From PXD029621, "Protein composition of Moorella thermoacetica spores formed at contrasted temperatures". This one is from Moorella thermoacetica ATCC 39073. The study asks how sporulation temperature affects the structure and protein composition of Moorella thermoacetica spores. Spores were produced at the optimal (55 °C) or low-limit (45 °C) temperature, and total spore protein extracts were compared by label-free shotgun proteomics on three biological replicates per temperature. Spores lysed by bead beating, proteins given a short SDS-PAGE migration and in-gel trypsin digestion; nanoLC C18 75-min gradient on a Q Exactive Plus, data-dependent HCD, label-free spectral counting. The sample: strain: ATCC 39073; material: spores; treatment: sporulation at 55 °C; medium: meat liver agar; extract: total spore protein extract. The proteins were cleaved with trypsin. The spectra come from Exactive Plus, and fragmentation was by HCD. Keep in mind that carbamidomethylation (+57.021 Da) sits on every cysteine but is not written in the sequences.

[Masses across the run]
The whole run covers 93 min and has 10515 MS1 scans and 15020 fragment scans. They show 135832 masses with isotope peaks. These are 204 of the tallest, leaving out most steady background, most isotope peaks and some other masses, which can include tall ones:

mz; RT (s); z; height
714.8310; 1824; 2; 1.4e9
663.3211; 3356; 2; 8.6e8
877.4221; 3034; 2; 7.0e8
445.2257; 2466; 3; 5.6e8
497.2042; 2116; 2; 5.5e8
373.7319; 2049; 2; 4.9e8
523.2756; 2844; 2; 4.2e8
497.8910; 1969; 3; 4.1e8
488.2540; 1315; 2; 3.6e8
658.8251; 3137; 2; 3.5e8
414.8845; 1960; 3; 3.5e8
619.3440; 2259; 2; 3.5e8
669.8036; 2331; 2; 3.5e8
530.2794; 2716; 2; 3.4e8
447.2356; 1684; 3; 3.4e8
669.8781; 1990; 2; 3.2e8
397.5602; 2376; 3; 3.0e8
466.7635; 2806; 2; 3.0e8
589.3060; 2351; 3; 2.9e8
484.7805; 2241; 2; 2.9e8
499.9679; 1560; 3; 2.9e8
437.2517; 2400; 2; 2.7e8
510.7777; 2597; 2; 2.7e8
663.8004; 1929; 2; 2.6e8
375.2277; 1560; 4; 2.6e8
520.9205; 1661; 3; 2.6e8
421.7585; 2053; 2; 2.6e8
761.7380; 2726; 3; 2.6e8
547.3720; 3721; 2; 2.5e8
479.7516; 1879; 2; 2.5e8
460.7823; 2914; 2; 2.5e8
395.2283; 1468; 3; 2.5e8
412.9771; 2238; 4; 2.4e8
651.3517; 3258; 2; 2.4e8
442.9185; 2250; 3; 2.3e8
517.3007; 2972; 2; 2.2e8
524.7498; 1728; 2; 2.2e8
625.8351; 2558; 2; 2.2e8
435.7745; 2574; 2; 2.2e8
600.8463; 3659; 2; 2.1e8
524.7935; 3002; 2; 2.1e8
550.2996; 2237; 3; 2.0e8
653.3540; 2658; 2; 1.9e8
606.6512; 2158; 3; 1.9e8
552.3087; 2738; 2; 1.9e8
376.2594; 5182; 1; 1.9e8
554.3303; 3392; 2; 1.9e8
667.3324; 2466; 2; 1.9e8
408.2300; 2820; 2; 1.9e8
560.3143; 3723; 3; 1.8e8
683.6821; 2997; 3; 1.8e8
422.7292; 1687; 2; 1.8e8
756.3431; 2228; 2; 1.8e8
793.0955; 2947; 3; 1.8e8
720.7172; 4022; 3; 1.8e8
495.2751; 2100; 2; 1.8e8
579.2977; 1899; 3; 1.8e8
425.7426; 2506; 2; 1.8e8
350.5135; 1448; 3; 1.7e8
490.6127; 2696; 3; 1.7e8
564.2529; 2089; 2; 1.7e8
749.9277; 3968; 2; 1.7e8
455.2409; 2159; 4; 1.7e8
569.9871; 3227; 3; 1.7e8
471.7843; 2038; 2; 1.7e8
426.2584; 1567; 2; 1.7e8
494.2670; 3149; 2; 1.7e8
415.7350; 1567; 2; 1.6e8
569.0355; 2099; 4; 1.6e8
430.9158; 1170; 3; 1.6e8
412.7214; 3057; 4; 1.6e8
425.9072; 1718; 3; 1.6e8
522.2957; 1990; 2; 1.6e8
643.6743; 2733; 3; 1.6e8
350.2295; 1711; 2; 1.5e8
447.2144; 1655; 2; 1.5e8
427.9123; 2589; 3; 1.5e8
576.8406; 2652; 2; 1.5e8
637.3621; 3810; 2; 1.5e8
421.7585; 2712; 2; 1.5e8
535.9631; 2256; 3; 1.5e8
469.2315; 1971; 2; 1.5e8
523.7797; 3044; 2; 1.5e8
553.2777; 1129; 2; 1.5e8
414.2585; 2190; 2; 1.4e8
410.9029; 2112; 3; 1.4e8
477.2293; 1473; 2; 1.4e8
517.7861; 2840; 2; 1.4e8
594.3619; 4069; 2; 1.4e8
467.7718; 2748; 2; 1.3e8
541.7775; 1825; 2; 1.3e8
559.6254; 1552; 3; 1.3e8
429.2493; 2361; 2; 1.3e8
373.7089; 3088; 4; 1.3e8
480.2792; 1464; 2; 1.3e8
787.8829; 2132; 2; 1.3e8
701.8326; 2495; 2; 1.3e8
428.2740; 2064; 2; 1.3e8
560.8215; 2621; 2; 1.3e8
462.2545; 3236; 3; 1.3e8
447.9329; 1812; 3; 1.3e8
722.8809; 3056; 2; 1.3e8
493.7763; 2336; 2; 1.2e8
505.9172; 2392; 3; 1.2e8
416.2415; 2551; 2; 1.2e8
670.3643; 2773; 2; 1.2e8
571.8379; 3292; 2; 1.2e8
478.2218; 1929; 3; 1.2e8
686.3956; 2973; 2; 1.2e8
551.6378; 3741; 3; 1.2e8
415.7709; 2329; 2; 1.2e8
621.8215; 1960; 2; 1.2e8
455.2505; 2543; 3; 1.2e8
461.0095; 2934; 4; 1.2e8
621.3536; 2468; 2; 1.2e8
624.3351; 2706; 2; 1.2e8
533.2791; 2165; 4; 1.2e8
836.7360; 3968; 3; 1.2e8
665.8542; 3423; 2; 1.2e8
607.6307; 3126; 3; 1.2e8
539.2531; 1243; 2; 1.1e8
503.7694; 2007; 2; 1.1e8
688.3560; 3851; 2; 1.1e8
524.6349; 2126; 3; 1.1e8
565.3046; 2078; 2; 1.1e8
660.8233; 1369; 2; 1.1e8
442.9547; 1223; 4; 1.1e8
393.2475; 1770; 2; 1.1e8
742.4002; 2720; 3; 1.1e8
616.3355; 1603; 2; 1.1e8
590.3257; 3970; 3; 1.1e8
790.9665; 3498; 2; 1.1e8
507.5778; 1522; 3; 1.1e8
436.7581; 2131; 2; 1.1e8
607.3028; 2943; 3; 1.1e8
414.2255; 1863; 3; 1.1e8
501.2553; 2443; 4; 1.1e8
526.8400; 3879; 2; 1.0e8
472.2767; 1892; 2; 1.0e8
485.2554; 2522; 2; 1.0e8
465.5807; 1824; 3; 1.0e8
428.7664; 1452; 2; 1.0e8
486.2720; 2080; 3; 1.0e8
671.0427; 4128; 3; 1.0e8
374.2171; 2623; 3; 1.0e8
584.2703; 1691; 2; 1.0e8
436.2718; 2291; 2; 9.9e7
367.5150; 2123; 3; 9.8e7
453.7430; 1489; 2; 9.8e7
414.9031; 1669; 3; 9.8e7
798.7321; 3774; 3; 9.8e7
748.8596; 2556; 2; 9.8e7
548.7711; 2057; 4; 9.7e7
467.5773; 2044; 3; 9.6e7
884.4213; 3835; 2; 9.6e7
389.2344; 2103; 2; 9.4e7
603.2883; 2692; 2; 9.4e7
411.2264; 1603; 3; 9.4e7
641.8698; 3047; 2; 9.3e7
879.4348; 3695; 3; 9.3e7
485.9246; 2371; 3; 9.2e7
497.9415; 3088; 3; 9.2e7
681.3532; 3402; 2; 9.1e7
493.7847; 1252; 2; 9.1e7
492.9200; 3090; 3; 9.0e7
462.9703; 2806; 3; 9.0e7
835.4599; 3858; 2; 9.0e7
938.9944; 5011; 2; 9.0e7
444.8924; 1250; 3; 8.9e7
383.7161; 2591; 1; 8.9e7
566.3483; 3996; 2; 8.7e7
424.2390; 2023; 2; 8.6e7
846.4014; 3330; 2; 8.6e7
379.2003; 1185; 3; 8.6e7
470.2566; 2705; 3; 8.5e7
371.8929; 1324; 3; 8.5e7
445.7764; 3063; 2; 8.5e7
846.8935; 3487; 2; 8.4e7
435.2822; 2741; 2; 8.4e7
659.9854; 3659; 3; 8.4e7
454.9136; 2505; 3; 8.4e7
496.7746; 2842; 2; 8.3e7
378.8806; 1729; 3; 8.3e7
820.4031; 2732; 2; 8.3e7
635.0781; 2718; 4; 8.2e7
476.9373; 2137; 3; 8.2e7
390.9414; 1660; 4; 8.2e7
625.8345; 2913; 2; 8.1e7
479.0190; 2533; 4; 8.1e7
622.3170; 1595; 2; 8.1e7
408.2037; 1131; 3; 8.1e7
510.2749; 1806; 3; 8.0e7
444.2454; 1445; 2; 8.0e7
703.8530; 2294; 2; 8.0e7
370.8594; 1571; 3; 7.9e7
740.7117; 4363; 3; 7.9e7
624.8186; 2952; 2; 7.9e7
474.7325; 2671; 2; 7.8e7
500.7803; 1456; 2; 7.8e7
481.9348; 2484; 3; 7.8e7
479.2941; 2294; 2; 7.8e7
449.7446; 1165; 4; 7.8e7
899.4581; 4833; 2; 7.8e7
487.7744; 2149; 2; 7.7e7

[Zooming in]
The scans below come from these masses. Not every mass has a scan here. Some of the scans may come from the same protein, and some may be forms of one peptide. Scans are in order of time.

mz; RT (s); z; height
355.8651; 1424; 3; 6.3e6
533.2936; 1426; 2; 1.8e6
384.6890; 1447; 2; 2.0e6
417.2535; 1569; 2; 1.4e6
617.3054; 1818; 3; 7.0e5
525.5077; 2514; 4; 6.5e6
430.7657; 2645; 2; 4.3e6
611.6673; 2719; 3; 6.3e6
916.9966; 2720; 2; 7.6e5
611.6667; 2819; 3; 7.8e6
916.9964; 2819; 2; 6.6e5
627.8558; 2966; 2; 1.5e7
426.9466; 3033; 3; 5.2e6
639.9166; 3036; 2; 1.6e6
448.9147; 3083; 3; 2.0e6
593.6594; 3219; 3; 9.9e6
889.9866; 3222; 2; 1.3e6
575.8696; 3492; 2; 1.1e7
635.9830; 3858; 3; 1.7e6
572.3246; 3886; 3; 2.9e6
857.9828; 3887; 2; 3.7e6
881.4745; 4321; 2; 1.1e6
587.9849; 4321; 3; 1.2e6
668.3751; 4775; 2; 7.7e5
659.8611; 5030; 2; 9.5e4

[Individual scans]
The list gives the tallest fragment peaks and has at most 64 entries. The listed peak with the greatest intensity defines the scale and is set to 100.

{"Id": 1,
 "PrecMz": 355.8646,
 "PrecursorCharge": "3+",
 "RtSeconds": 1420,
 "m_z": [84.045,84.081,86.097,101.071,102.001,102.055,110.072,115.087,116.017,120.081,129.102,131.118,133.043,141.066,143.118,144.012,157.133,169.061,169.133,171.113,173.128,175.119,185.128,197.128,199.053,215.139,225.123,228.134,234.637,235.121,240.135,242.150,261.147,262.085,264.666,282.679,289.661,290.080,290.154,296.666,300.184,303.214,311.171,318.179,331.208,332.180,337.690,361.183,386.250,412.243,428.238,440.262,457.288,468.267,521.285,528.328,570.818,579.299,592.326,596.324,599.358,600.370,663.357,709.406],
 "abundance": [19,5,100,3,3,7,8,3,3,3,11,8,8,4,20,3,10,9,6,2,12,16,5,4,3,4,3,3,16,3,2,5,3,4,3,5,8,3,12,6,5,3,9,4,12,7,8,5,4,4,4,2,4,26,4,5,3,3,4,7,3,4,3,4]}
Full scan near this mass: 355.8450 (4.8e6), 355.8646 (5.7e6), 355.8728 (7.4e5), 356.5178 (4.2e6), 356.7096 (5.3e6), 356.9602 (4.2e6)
Peak labels:
175.119: y1 +R
331.208: y3 +GV
468.267: y4 +H
234.637: y4²⁺
596.324: y5 +Q
709.406: y6 +L
440.262: y8²⁺ +GI
579.299: y5-NH3
290.154: y5-NH3²⁺
169.061: b2-H2O
102.055: a1
143.118: int(GI-CO)
171.113: int(GI)
228.134: int(GGI)
242.150: int(LQ)
84.045: imm(E-H2O)
86.097: imm(L/I)
101.071: imm(Q)
110.072: imm(H)
Best match: EGGILQHGVR (99%)

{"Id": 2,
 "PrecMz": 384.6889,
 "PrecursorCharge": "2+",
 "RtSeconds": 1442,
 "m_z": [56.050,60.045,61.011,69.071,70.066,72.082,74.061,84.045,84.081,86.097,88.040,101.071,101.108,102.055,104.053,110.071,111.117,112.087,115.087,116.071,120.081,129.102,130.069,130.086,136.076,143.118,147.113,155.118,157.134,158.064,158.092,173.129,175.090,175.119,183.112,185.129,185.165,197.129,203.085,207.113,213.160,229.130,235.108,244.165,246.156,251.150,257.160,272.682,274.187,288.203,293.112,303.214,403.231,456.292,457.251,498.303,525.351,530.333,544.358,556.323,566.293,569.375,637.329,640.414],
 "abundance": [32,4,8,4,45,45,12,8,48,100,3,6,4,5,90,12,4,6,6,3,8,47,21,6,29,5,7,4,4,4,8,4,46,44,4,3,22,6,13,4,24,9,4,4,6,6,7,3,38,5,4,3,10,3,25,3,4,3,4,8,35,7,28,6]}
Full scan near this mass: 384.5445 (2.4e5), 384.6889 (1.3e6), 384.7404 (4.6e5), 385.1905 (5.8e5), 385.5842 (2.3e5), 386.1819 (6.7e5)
Peak labels: no assignments
Best match: no peptide assigned

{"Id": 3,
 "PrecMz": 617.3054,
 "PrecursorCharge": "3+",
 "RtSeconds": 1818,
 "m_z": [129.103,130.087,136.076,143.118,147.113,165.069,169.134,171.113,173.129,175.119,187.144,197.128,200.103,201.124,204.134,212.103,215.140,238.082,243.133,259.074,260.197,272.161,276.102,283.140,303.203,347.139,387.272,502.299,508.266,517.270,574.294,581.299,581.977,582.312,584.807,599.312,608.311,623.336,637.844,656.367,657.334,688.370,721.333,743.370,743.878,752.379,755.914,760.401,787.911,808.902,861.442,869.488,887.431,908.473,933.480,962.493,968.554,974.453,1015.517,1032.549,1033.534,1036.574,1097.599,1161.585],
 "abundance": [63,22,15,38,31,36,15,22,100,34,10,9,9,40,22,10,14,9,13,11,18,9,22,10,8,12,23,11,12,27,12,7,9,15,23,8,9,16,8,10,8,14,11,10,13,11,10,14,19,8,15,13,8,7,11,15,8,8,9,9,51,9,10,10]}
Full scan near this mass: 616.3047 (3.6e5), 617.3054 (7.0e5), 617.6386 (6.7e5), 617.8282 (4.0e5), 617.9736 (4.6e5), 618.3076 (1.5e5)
Peak labels:
147.113: y1 +K
204.134: y2 +G
303.203: y3 +V
933.480: y8
1032.549: y9 +V
1161.585: y10 +E
581.299: y10²⁺
637.844: y11²⁺ +L
688.370: y12²⁺ +T
787.911: y14²⁺ +AQ
276.102: b2 +M(ox)Q
347.139: b3 +A
129.103: y1-H2O
130.087: y1-NH3
869.488: y8-CH4SO
968.554: y9-CH4SO
1015.517: y9-NH3
508.266: y9-NH3²⁺
1097.599: y10-CH4SO
656.367: y12-CH4SO²⁺
743.878: y13-NH3²⁺
755.914: y14-CH4SO²⁺
212.103: b2-CH4SO
259.074: b2-NH3
283.140: b3-CH4SO
Best match: M(ox)QAQTLEVTM(ox)RPEVGK (90%)

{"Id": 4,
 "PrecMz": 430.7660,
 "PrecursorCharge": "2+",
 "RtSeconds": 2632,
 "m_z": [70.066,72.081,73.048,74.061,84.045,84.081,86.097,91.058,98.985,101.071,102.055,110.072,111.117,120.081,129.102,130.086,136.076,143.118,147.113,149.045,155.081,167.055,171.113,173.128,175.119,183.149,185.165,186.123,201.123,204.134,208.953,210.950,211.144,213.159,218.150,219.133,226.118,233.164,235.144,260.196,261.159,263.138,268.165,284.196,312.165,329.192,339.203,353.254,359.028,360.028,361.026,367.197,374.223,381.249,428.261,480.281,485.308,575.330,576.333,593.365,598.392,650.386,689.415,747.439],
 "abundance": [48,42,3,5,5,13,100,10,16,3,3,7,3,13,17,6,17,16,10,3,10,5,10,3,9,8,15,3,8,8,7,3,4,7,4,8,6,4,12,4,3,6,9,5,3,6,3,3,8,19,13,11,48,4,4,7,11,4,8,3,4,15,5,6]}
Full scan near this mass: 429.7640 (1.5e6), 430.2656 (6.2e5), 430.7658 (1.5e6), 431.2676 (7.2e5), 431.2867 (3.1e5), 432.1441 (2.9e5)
Peak labels:
147.113: y1 +K
204.134: y2 +G
367.197: y3 +Y
480.281: y4 +I
593.365: y5 +I
650.386: y6 +G
747.439: y7 +P
374.223: y7²⁺
211.144: b2 +LP
268.165: b3 +G
381.249: b4 +I
129.102: y1-H2O
130.086: y1-NH3
186.123: y2-H2O
576.333: y5-NH3
183.149: a2
353.254: a4
143.118: int(GI-CO)
155.081: int(PG)
171.113: int(GI)
284.196: int(GII)
70.066: imm(P)
84.081: imm(K-NH3)
86.097: imm(L/I)
136.076: imm(Y)
Best match: LPGIIYGK (99%)

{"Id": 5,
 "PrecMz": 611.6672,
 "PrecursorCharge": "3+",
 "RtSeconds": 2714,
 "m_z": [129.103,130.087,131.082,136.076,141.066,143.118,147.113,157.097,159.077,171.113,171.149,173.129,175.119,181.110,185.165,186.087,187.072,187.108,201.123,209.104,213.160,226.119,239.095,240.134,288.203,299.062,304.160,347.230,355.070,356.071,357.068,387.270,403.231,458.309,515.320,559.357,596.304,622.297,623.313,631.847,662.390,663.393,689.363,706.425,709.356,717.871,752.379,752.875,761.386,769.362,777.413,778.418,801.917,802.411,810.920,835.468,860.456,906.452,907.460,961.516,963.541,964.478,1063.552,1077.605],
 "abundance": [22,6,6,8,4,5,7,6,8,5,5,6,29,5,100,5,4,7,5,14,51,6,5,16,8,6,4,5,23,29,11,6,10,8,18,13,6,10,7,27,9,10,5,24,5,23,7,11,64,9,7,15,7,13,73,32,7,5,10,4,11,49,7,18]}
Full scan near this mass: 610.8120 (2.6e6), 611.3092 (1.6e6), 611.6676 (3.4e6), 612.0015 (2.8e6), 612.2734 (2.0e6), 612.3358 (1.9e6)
Peak labels:
175.119: y1 +R
288.203: y2 +I
387.270: y3 +V
458.309: y4 +A
559.357: y5 +T
706.425: y6 +F
835.468: y7 +E
1077.605: y9 +NK
631.847: y11²⁺ +GQ
689.363: y12²⁺ +D
717.871: y13²⁺ +G
761.386: y14²⁺ +S
810.920: y15²⁺ +V
860.456: y16²⁺ +V
213.160: b2 +LV
709.356: y13-NH3²⁺
752.379: y14-H2O²⁺
752.875: y14-NH3²⁺
801.917: y15-H2O²⁺
802.411: y15-NH3²⁺
185.165: a2
143.118: int(AV-CO)
171.113: int(AV)
186.087: int(GQ)
187.108: int(VS)
Best match: LVVSGDGQNKEFTAVIR (99%)

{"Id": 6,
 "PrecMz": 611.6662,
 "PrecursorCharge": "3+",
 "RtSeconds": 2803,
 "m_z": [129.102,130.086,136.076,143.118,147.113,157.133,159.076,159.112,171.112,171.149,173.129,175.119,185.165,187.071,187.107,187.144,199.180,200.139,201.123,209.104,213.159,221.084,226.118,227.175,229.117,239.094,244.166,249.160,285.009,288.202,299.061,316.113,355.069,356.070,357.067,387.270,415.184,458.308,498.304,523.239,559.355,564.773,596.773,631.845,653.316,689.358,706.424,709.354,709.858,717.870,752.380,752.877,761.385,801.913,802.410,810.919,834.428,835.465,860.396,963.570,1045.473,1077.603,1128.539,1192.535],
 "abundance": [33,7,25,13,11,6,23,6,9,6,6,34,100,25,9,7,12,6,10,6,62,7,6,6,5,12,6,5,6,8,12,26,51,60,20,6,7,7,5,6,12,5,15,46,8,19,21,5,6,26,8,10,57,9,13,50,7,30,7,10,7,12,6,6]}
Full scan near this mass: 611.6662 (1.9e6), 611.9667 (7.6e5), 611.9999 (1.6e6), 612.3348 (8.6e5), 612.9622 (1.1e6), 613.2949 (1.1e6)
The same precursor as scan 5. Shared peaks include scan 5's y6, y7, y9, y11²⁺, y12²⁺, y13²⁺, y14²⁺ and y15²⁺.
Peak labels:
175.119: y1 +R
288.202: y2 +I
387.270: y3 +V
458.308: y4 +A
559.355: y5 +T
706.424: y6 +F
835.465: y7 +E
963.570: y8 +K
1077.603: y9 +N
631.845: y11²⁺ +GQ
689.358: y12²⁺ +D
717.870: y13²⁺ +G
761.385: y14²⁺ +S
810.919: y15²⁺ +V
213.159: b2 +LV
709.354: y13-NH3²⁺
752.380: y14-H2O²⁺
752.877: y14-NH3²⁺
801.913: y15-H2O²⁺
802.410: y15-NH3²⁺
185.165: a2
143.118: int(AV-CO)
159.112: int(VS-CO)
171.112: int(AV)
187.107: int(VS)
709.858: y13-NH3²⁺ iso1
Best match: LVVSGDGQNKEFTAVIR (99%)

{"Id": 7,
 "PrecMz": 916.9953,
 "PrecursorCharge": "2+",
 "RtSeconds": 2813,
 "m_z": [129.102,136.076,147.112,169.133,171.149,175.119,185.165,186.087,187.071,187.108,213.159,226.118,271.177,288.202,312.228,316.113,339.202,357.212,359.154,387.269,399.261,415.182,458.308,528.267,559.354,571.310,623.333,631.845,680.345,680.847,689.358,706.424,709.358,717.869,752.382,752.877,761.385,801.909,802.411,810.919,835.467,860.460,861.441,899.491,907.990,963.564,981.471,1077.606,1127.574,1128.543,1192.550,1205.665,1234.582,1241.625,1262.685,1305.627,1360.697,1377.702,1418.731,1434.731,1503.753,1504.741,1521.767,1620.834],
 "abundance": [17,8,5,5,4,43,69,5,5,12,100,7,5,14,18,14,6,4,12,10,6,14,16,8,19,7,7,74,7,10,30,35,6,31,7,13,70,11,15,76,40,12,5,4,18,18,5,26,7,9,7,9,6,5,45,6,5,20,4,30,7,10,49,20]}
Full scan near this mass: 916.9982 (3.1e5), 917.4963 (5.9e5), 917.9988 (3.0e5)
The same neutral mass as scan 6, in a different charge state and at about the same time. Shared peaks include that scan's y7, y8, y9, y11²⁺, y12²⁺, y13²⁺, y14²⁺ and y15²⁺.
Peak labels:
175.119: y1 +R
288.202: y2 +I
387.269: y3 +V
458.308: y4 +A
559.354: y5 +T
706.424: y6 +F
835.467: y7 +E
963.564: y8 +K
1077.606: y9 +N
1205.665: y10 +Q
1262.685: y11 +G
631.845: y11²⁺
1377.702: y12 +D
689.358: y12²⁺
1434.731: y13 +G
717.869: y13²⁺
1521.767: y14 +S
761.385: y14²⁺
1620.834: y15 +V
810.919: y15²⁺
860.460: y16²⁺ +V
213.159: b2 +LV
312.228: b3 +V
399.261: b4 +S
571.310: b6 +GD
1127.574: b11
271.177: y2-NH3
623.333: y11-NH3²⁺
1360.697: y12-NH3
680.847: y12-NH3²⁺
709.358: y13-NH3²⁺
1503.753: y14-H2O
1504.741: y14-NH3
752.382: y14-H2O²⁺
752.877: y14-NH3²⁺
801.909: y15-H2O²⁺
802.411: y15-NH3²⁺
185.165: a2
907.990: parent-H2O²⁺
186.087: int(GQ)
187.108: int(VS)
359.154: int(VSGD)
Best match: LVVSGDGQNKEFTAVIR (99%)

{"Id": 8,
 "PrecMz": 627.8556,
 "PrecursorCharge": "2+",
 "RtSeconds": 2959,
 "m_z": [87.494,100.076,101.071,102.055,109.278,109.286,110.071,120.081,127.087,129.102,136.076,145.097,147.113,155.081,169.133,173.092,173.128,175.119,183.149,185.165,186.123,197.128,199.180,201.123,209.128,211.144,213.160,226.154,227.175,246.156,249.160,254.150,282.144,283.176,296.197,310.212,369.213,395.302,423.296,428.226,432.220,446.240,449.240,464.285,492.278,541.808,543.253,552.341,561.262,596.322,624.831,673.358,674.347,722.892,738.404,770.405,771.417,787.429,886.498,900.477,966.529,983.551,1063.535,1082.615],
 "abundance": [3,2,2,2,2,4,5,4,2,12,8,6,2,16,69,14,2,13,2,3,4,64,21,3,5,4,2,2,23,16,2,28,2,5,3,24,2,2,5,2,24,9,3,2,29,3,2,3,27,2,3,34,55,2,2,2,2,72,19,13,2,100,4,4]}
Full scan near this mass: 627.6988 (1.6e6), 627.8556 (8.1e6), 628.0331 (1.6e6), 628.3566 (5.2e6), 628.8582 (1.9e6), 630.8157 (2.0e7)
Peak labels:
175.119: y1 +R
246.156: y2 +A
432.220: y4 +GE
561.262: y5 +E
674.347: y6 +L
787.429: y7 +I
886.498: y8 +V
983.551: y9 +P
492.278: y9²⁺
1082.615: y10 +V
541.808: y10²⁺
173.092: b2 +AT
369.213: b4 +VP
543.253: y5-H2O
770.405: y7-NH3
966.529: y9-NH3
155.081: b2-H2O
254.150: b3-H2O
145.097: a2
169.133: int(VP-CO)
173.128: int(TV-CO)
185.165: int(VI-CO)
197.128: int(VP)
199.180: int(IL-CO)
201.123: int(TV)
213.160: int(VI)
227.175: int(IL)
296.197: int(VPV)
310.212: int(PVI)
423.296: int(PVIL)
552.341: int(PVILE)
102.055: imm(E)
Best match: ATVPVILEGEAR (99%)

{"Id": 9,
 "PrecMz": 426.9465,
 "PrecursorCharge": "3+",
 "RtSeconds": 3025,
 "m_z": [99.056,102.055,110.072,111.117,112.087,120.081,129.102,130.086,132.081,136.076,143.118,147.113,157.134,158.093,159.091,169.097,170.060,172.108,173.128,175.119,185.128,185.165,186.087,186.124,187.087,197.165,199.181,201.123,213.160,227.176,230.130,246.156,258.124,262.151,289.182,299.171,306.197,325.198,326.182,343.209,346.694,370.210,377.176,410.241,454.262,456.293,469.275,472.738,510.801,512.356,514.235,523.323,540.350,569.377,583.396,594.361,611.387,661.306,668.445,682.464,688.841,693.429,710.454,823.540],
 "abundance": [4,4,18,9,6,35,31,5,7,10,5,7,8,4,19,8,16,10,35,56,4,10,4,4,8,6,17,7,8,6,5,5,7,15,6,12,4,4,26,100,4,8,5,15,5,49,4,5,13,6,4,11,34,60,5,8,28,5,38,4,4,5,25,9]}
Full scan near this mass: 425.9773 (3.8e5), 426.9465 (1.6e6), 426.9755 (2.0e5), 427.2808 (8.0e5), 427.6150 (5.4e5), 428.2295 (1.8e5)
Peak labels:
175.119: y1 +R
246.156: y2 +A
343.209: y3 +P
172.108: y3²⁺
456.293: y4 +I
569.377: y5 +I
668.445: y6 +V
540.350: b5
611.387: b6 +A
306.197: b6²⁺
710.454: b7 +V
823.540: b8 +I
158.093: y1-NH3
325.198: y3-H2O
326.182: y3-NH3
410.241: b4-NH3
523.323: b5-NH3
594.361: b6-NH3
693.429: b7-NH3
512.356: a5
583.396: a6
682.464: a7
157.134: int(IA-CO)
169.097: int(PA)
185.128: int(IA)
185.165: int(VI-CO)
186.087: int(AN)
199.181: int(II-CO)
213.160: int(VI)
227.176: int(II)
299.171: int(IAN)
370.210: int(ANLA)
112.087: imm(R-NH3)
Best match: KIANLAVIIPAR (99%)

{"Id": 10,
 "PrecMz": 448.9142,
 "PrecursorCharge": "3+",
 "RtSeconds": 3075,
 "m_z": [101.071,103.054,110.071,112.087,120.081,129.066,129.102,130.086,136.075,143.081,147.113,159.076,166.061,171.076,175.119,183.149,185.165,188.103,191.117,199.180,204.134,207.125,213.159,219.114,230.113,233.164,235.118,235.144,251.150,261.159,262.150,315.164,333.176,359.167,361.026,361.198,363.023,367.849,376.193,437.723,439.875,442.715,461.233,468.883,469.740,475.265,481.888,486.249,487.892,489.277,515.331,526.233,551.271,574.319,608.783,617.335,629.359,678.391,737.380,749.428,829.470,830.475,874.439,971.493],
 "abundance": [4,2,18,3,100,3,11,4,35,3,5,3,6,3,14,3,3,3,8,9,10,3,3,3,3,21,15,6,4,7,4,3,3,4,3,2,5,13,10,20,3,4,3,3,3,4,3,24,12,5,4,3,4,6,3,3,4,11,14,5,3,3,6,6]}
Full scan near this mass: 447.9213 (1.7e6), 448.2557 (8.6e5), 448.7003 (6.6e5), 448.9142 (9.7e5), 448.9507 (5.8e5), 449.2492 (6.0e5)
Peak labels:
147.113: y1 +K
204.134: y2 +G
333.176: y3 +E
461.233: y4 +Q
574.319: y5 +L
737.380: y6 +Y
874.439: y7 +H
437.723: y7²⁺
971.493: y8 +P
486.249: y8²⁺
261.159: b2 +FL
129.102: y1-H2O
130.086: y1-NH3
315.164: y3-H2O
233.164: a2
207.125: int(PH-CO)
235.118: int(PH)
101.071: imm(Q)
110.071: imm(H)
120.081: imm(F)
136.075: imm(Y)
Best match: FLIPHYLQEGK (99%)

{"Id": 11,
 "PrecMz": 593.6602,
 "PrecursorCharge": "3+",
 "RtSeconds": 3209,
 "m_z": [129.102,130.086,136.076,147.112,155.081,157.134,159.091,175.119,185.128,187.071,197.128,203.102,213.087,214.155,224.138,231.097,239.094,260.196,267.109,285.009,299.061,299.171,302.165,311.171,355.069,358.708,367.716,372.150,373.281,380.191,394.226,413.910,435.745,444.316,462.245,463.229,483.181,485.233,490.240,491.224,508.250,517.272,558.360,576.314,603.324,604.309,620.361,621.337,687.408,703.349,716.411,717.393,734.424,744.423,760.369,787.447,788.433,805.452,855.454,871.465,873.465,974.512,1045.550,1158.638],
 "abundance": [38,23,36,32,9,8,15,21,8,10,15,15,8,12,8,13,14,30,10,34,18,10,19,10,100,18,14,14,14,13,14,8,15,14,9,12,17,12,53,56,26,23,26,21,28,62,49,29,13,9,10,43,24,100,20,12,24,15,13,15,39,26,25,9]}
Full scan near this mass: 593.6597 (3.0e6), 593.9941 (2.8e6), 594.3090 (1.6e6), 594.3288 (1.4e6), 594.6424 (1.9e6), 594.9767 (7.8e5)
Peak labels:
147.112: y1 +K
260.196: y2 +L
373.281: y3 +L
444.316: y4 +A
558.360: y5 +N
687.408: y6 +E
744.423: y7 +G
873.465: y8 +E
974.512: y9 +T
1045.550: y10 +A
1158.638: y11 +L
508.250: b4
621.337: b5 +I
311.171: b5²⁺
734.424: b6 +L
367.716: b6²⁺
805.452: b7 +A
129.102: y1-H2O
130.086: y1-NH3
855.454: y8-H2O
224.138: b2-H2O
490.240: b4-H2O
491.224: b4-NH3
603.324: b5-H2O
604.309: b5-NH3
302.165: b5-H2O²⁺
716.411: b6-H2O
717.393: b6-NH3
358.708: b6-H2O²⁺
787.447: b7-H2O
788.433: b7-NH3
394.226: b7-H2O²⁺
214.155: a2
157.134: int(LA-CO)
185.128: int(LA)
187.071: int(EG)
203.102: int(TE-CO)
213.087: int(TE-H2O)
231.097: int(TE)
267.109: int(EH)
299.171: int(NAL)
372.150: int(GENA)
380.191: int(LEH)
Best match: QLEHILATEGENALLK (99%)

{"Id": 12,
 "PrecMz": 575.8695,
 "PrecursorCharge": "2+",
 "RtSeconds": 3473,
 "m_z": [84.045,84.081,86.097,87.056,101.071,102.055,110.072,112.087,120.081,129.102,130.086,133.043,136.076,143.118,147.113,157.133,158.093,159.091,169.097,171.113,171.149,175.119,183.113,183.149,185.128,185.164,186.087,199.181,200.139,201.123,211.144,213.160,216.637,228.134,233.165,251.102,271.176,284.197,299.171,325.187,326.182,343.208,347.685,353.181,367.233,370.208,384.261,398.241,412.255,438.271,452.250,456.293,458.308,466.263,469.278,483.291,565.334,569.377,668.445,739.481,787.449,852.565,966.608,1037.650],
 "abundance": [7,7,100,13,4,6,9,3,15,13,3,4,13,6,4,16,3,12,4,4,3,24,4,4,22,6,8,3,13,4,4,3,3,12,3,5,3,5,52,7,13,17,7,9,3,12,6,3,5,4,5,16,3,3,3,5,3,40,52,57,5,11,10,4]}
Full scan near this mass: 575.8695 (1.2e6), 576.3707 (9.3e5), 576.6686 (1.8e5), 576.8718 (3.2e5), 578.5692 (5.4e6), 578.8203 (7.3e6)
Relative to scan 9, this peptide measures about 128.09 Da lighter. Recurring here: that scan's y1, y3, y4, y5 and y6. Moved by the same mass: scan 9's b5 to 412.255 (b4 here), b6 to 483.291 (b5 here).
Peak labels:
175.119: y1 +R
343.208: y3 +PA
456.293: y4 +I
569.377: y5 +I
668.445: y6 +V
739.481: y7 +A
852.565: y8 +L
966.608: y9 +N
1037.650: y10 +A
185.128: b2 +IA
299.171: b3 +N
412.255: b4 +L
483.291: b5 +A
158.093: y1-NH3
326.182: y3-NH3
466.263: b5-NH3
565.334: b6-NH3
157.133: a2
271.176: a3
384.261: a4
143.118: int(AV-CO)
169.097: int(PA)
171.113: int(AV)
183.149: int(IP-CO)
185.164: int(VI-CO)
186.087: int(AN)
200.139: int(NL-CO)
211.144: int(IP)
213.160: int(VI)
228.134: int(NL)
284.197: int(LAV)
370.208: int(ANLA)
398.241: int(NLAV)
86.097: imm(L/I)
87.056: imm(N)
112.087: imm(R-NH3)
Best match: IANLAVIIPAR (99%)

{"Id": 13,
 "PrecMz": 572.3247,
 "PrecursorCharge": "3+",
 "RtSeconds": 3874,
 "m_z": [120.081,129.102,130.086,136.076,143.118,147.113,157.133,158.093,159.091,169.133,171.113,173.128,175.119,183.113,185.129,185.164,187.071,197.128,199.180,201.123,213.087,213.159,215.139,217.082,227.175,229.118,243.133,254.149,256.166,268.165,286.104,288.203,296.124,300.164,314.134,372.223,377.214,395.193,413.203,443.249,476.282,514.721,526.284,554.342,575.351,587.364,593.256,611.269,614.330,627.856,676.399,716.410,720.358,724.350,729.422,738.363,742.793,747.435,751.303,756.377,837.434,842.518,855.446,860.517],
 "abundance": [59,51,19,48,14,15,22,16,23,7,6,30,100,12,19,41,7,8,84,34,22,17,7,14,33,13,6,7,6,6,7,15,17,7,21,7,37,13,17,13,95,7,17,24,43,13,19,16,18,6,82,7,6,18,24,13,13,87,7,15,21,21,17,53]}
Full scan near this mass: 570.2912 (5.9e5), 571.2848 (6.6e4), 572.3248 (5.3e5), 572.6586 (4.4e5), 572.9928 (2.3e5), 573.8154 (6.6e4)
Peak labels:
175.119: y1 +R
377.214: y3 +TT
476.282: y4 +V
575.351: y5 +V
676.399: y6 +T
747.435: y7 +A
860.517: y8 +I
227.175: b2 +IL
443.249: b4 +SE
756.377: b7 +PDT
855.446: b8 +V
158.093: y1-NH3
729.422: y7-H2O
627.856: y12-H2O²⁺
738.363: b7-H2O
837.434: b8-H2O
199.180: a2
157.133: int(IA-CO)
173.128: int(LS-CO)
183.113: int(LS-H2O)
185.129: int(IA)
185.164: int(VI-CO)
201.123: int(LS)
213.087: int(PD)
213.159: int(VI)
217.082: int(SE)
296.124: int(SEP-H2O)
314.134: int(SEP)
413.203: int(PDTV)
526.284: int(PDTVI)
Best match: ILSEPDTVIATVVTTR (99%)

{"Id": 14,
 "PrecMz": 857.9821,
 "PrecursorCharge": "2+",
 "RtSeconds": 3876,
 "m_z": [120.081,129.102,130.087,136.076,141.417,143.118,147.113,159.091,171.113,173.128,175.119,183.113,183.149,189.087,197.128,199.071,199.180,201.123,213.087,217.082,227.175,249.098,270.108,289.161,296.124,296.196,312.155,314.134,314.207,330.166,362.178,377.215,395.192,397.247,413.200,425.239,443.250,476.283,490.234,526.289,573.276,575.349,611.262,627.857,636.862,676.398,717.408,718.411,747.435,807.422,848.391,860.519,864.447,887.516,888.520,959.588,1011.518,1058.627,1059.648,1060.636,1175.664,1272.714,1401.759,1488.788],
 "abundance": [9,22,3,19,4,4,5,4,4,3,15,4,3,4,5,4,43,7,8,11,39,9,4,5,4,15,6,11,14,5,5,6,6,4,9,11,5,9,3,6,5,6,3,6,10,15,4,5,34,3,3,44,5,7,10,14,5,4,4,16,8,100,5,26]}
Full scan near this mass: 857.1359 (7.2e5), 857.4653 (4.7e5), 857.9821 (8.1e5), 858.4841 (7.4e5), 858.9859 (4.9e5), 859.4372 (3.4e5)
Same neutral mass as scan 13, at another charge and at about the same time. Recurring here: that scan's b4, y1, y3, y4, y5, y6, y7 and y8.
Peak labels:
175.119: y1 +R
377.215: y3 +TT
476.283: y4 +V
575.349: y5 +V
676.398: y6 +T
747.435: y7 +A
860.519: y8 +I
959.588: y9 +V
1060.636: y10 +T
1175.664: y11 +D
1272.714: y12 +P
636.862: y12²⁺
1401.759: y13 +E
1488.788: y14 +S
227.175: b2 +IL
314.207: b3 +S
443.250: b4 +E
627.857: y12-H2O²⁺
296.196: b3-H2O
425.239: b4-H2O
199.180: a2
173.128: int(LS-CO)
183.113: int(LS-H2O)
189.087: int(SE-CO)
199.071: int(SE-H2O)
201.123: int(LS)
213.087: int(PD)
217.082: int(SE)
296.124: int(SEP-H2O)
312.155: int(LSE-H2O)
314.134: int(SEP)
330.166: int(LSE)
413.200: int(PDTV)
526.289: int(PDTVI)
Best match: ILSEPDTVIATVVTTR (99%)

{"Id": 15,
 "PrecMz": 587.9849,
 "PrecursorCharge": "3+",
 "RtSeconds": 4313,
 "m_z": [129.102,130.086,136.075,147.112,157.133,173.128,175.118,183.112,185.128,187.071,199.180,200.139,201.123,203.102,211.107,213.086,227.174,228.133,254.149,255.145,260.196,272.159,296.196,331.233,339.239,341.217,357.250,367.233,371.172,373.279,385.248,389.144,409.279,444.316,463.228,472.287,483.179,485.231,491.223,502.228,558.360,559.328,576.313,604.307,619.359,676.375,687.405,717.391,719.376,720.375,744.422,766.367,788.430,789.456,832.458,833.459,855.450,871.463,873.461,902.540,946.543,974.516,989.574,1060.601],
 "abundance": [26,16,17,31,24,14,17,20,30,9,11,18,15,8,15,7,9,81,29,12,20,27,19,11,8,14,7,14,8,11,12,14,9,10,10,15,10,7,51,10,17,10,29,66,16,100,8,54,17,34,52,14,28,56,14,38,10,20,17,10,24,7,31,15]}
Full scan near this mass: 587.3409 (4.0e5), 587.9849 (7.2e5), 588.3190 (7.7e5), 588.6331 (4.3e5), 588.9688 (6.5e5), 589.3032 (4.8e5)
Compared with scan 11, the neutral mass is about 17.03 Da lighter. Shared peaks include scan 11's y2, y3, y4, y5, y6, y7, y8 and y9. Shifted by that mass: that scan's b4 to 491.223, b5 to 604.307, b6 to 717.391, b7 to 788.430.
Peak labels:
147.112: y1 +K
260.196: y2 +L
373.279: y3 +L
444.316: y4 +A
558.360: y5 +N
687.405: y6 +E
744.422: y7 +G
873.461: y8 +E
974.516: y9 +T
491.223: b4
604.307: b5 +I
717.391: b6 +L
788.430: b7 +A
129.102: y1-H2O
130.086: y1-NH3
855.450: y8-H2O
871.463: b8-H2O
463.228: a4
576.313: a5
Best match: (pyro)-QLEHILATEGENALLK (99%)
Probable second peptide in the scan: LNILCDILAK (2+, m/z 586.84): b2 228.133, y3 331.233, b3 341.217, y6 719.376, y7 832.458

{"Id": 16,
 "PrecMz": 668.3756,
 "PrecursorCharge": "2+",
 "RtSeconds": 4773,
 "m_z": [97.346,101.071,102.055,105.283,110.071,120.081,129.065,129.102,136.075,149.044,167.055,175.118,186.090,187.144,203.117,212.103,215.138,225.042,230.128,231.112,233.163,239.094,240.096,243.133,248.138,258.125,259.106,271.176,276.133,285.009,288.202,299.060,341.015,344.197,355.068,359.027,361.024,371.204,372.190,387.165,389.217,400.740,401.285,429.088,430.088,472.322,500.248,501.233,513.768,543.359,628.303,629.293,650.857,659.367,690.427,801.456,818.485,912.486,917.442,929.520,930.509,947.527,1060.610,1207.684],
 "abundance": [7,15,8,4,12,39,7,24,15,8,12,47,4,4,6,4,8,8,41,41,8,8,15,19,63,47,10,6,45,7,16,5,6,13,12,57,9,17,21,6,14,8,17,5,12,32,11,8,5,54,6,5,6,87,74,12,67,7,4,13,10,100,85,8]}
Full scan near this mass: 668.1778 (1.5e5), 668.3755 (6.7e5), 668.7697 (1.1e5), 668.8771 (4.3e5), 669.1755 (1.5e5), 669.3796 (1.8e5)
Peak labels:
175.118: y1 +R
288.202: y2 +L
401.285: y3 +L
472.322: y4 +A
543.359: y5 +A
690.427: y6 +F
818.485: y7 +Q
947.527: y8 +E
1060.610: y9 +I
1207.684: y10 +F
276.133: b2 +QF
389.217: b3 +I
271.176: y2-NH3
801.456: y7-NH3
929.520: y8-H2O
930.509: y8-NH3
258.125: b2-H2O
259.106: b2-NH3
371.204: b3-H2O
372.190: b3-NH3
500.248: b4-H2O
501.233: b4-NH3
628.303: b5-H2O
629.293: b5-NH3
917.442: b8-H2O
101.071: a1
248.138: a2
659.367: parent-H2O²⁺
215.138: int(IE-CO)
243.133: int(IE)
102.055: imm(E)
120.081: imm(F)
Best match: QFIEQFAALLR (99%)

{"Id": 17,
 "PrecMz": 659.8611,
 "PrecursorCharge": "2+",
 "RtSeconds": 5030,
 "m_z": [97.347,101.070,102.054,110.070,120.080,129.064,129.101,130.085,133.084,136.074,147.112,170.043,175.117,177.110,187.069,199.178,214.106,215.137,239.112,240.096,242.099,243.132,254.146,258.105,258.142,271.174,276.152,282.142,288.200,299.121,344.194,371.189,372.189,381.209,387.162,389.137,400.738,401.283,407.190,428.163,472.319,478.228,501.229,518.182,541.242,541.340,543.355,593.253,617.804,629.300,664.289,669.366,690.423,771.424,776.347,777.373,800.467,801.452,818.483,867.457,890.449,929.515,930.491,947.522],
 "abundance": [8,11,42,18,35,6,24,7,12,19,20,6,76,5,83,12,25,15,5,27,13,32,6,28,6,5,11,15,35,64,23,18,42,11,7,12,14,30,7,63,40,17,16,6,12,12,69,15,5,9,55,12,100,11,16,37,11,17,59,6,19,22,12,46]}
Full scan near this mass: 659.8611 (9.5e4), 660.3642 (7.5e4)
Compared with scan 16, this peptide measures about 17.03 Da lighter. Recurring here: scan 16's y1, y2, y3, y4, y5, y6, y7 and y8. Moved by the same mass: scan 16's b3 to 372.189.
Peak labels:
175.117: y1 +R
288.200: y2 +L
401.283: y3 +L
472.319: y4 +A
543.355: y5 +A
690.423: y6 +F
818.483: y7 +Q
947.522: y8 +E
372.189: b3 +(pyro)-QFI
501.229: b4 +E
776.347: b6 +QF
271.174: y2-NH3
801.452: y7-NH3
929.515: y8-H2O
930.491: y8-NH3
344.194: a3
215.137: int(IE-CO)
240.096: int(EQ-H2O)
243.132: int(IE)
258.105: int(EQ)
371.189: int(IEQ)
101.070: imm(Q)
102.054: imm(E)
120.080: imm(F)
Best match: (pyro)-QFIEQFAALLR (99%)

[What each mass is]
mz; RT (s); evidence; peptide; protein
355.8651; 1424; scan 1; EGGILQHGVR; rplY
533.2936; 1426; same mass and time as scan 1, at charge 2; EGGILQHGVR; rplY
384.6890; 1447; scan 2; unknown; -
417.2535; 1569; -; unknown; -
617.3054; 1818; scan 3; M(ox)QAQTLEVTM(ox)RPEVGK; rplY
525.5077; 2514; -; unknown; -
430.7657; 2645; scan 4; LPGIIYGK; rplY
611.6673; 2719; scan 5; LVVSGDGQNKEFTAVIR; rplY
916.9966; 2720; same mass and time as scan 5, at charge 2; LVVSGDGQNKEFTAVIR; rplY
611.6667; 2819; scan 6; LVVSGDGQNKEFTAVIR; rplY
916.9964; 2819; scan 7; LVVSGDGQNKEFTAVIR; rplY
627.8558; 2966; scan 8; ATVPVILEGEAR; rplY
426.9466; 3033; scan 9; KIANLAVIIPAR; rplY
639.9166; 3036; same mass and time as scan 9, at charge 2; KIANLAVIIPAR; rplY
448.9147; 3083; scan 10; FLIPHYLQEGK; Moth_0258
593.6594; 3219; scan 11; QLEHILATEGENALLK; rplY
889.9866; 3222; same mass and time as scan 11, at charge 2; QLEHILATEGENALLK; rplY
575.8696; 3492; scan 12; IANLAVIIPAR; rplY
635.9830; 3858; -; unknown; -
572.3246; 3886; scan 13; ILSEPDTVIATVVTTR; rplY
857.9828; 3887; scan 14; ILSEPDTVIATVVTTR; rplY
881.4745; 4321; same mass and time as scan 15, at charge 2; (pyro)-QLEHILATEGENALLK; rplY
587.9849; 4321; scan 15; (pyro)-QLEHILATEGENALLK; rplY
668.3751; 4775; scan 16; QFIEQFAALLR; Moth_0258
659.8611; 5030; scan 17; (pyro)-QFIEQFAALLR; Moth_0258

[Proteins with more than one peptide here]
- Scans 1, 3, 4, 5, 6, 7, 8, 9, 11, 12, 13, 14 and 15: 9 peptides of Large ribosomal subunit protein bL25 (rplY, Q2RMC2). These scans cover residues 1-16, 28-80, 107-118, 122-131 and 172-187 of its 208 residues.
- Scans 10, 16 and 17: 2 peptides of Nucleotide-binding protein Moth_0258 (Moth_0258, Q2RLU6). These scans cover residues 227-248 of its 299 residues.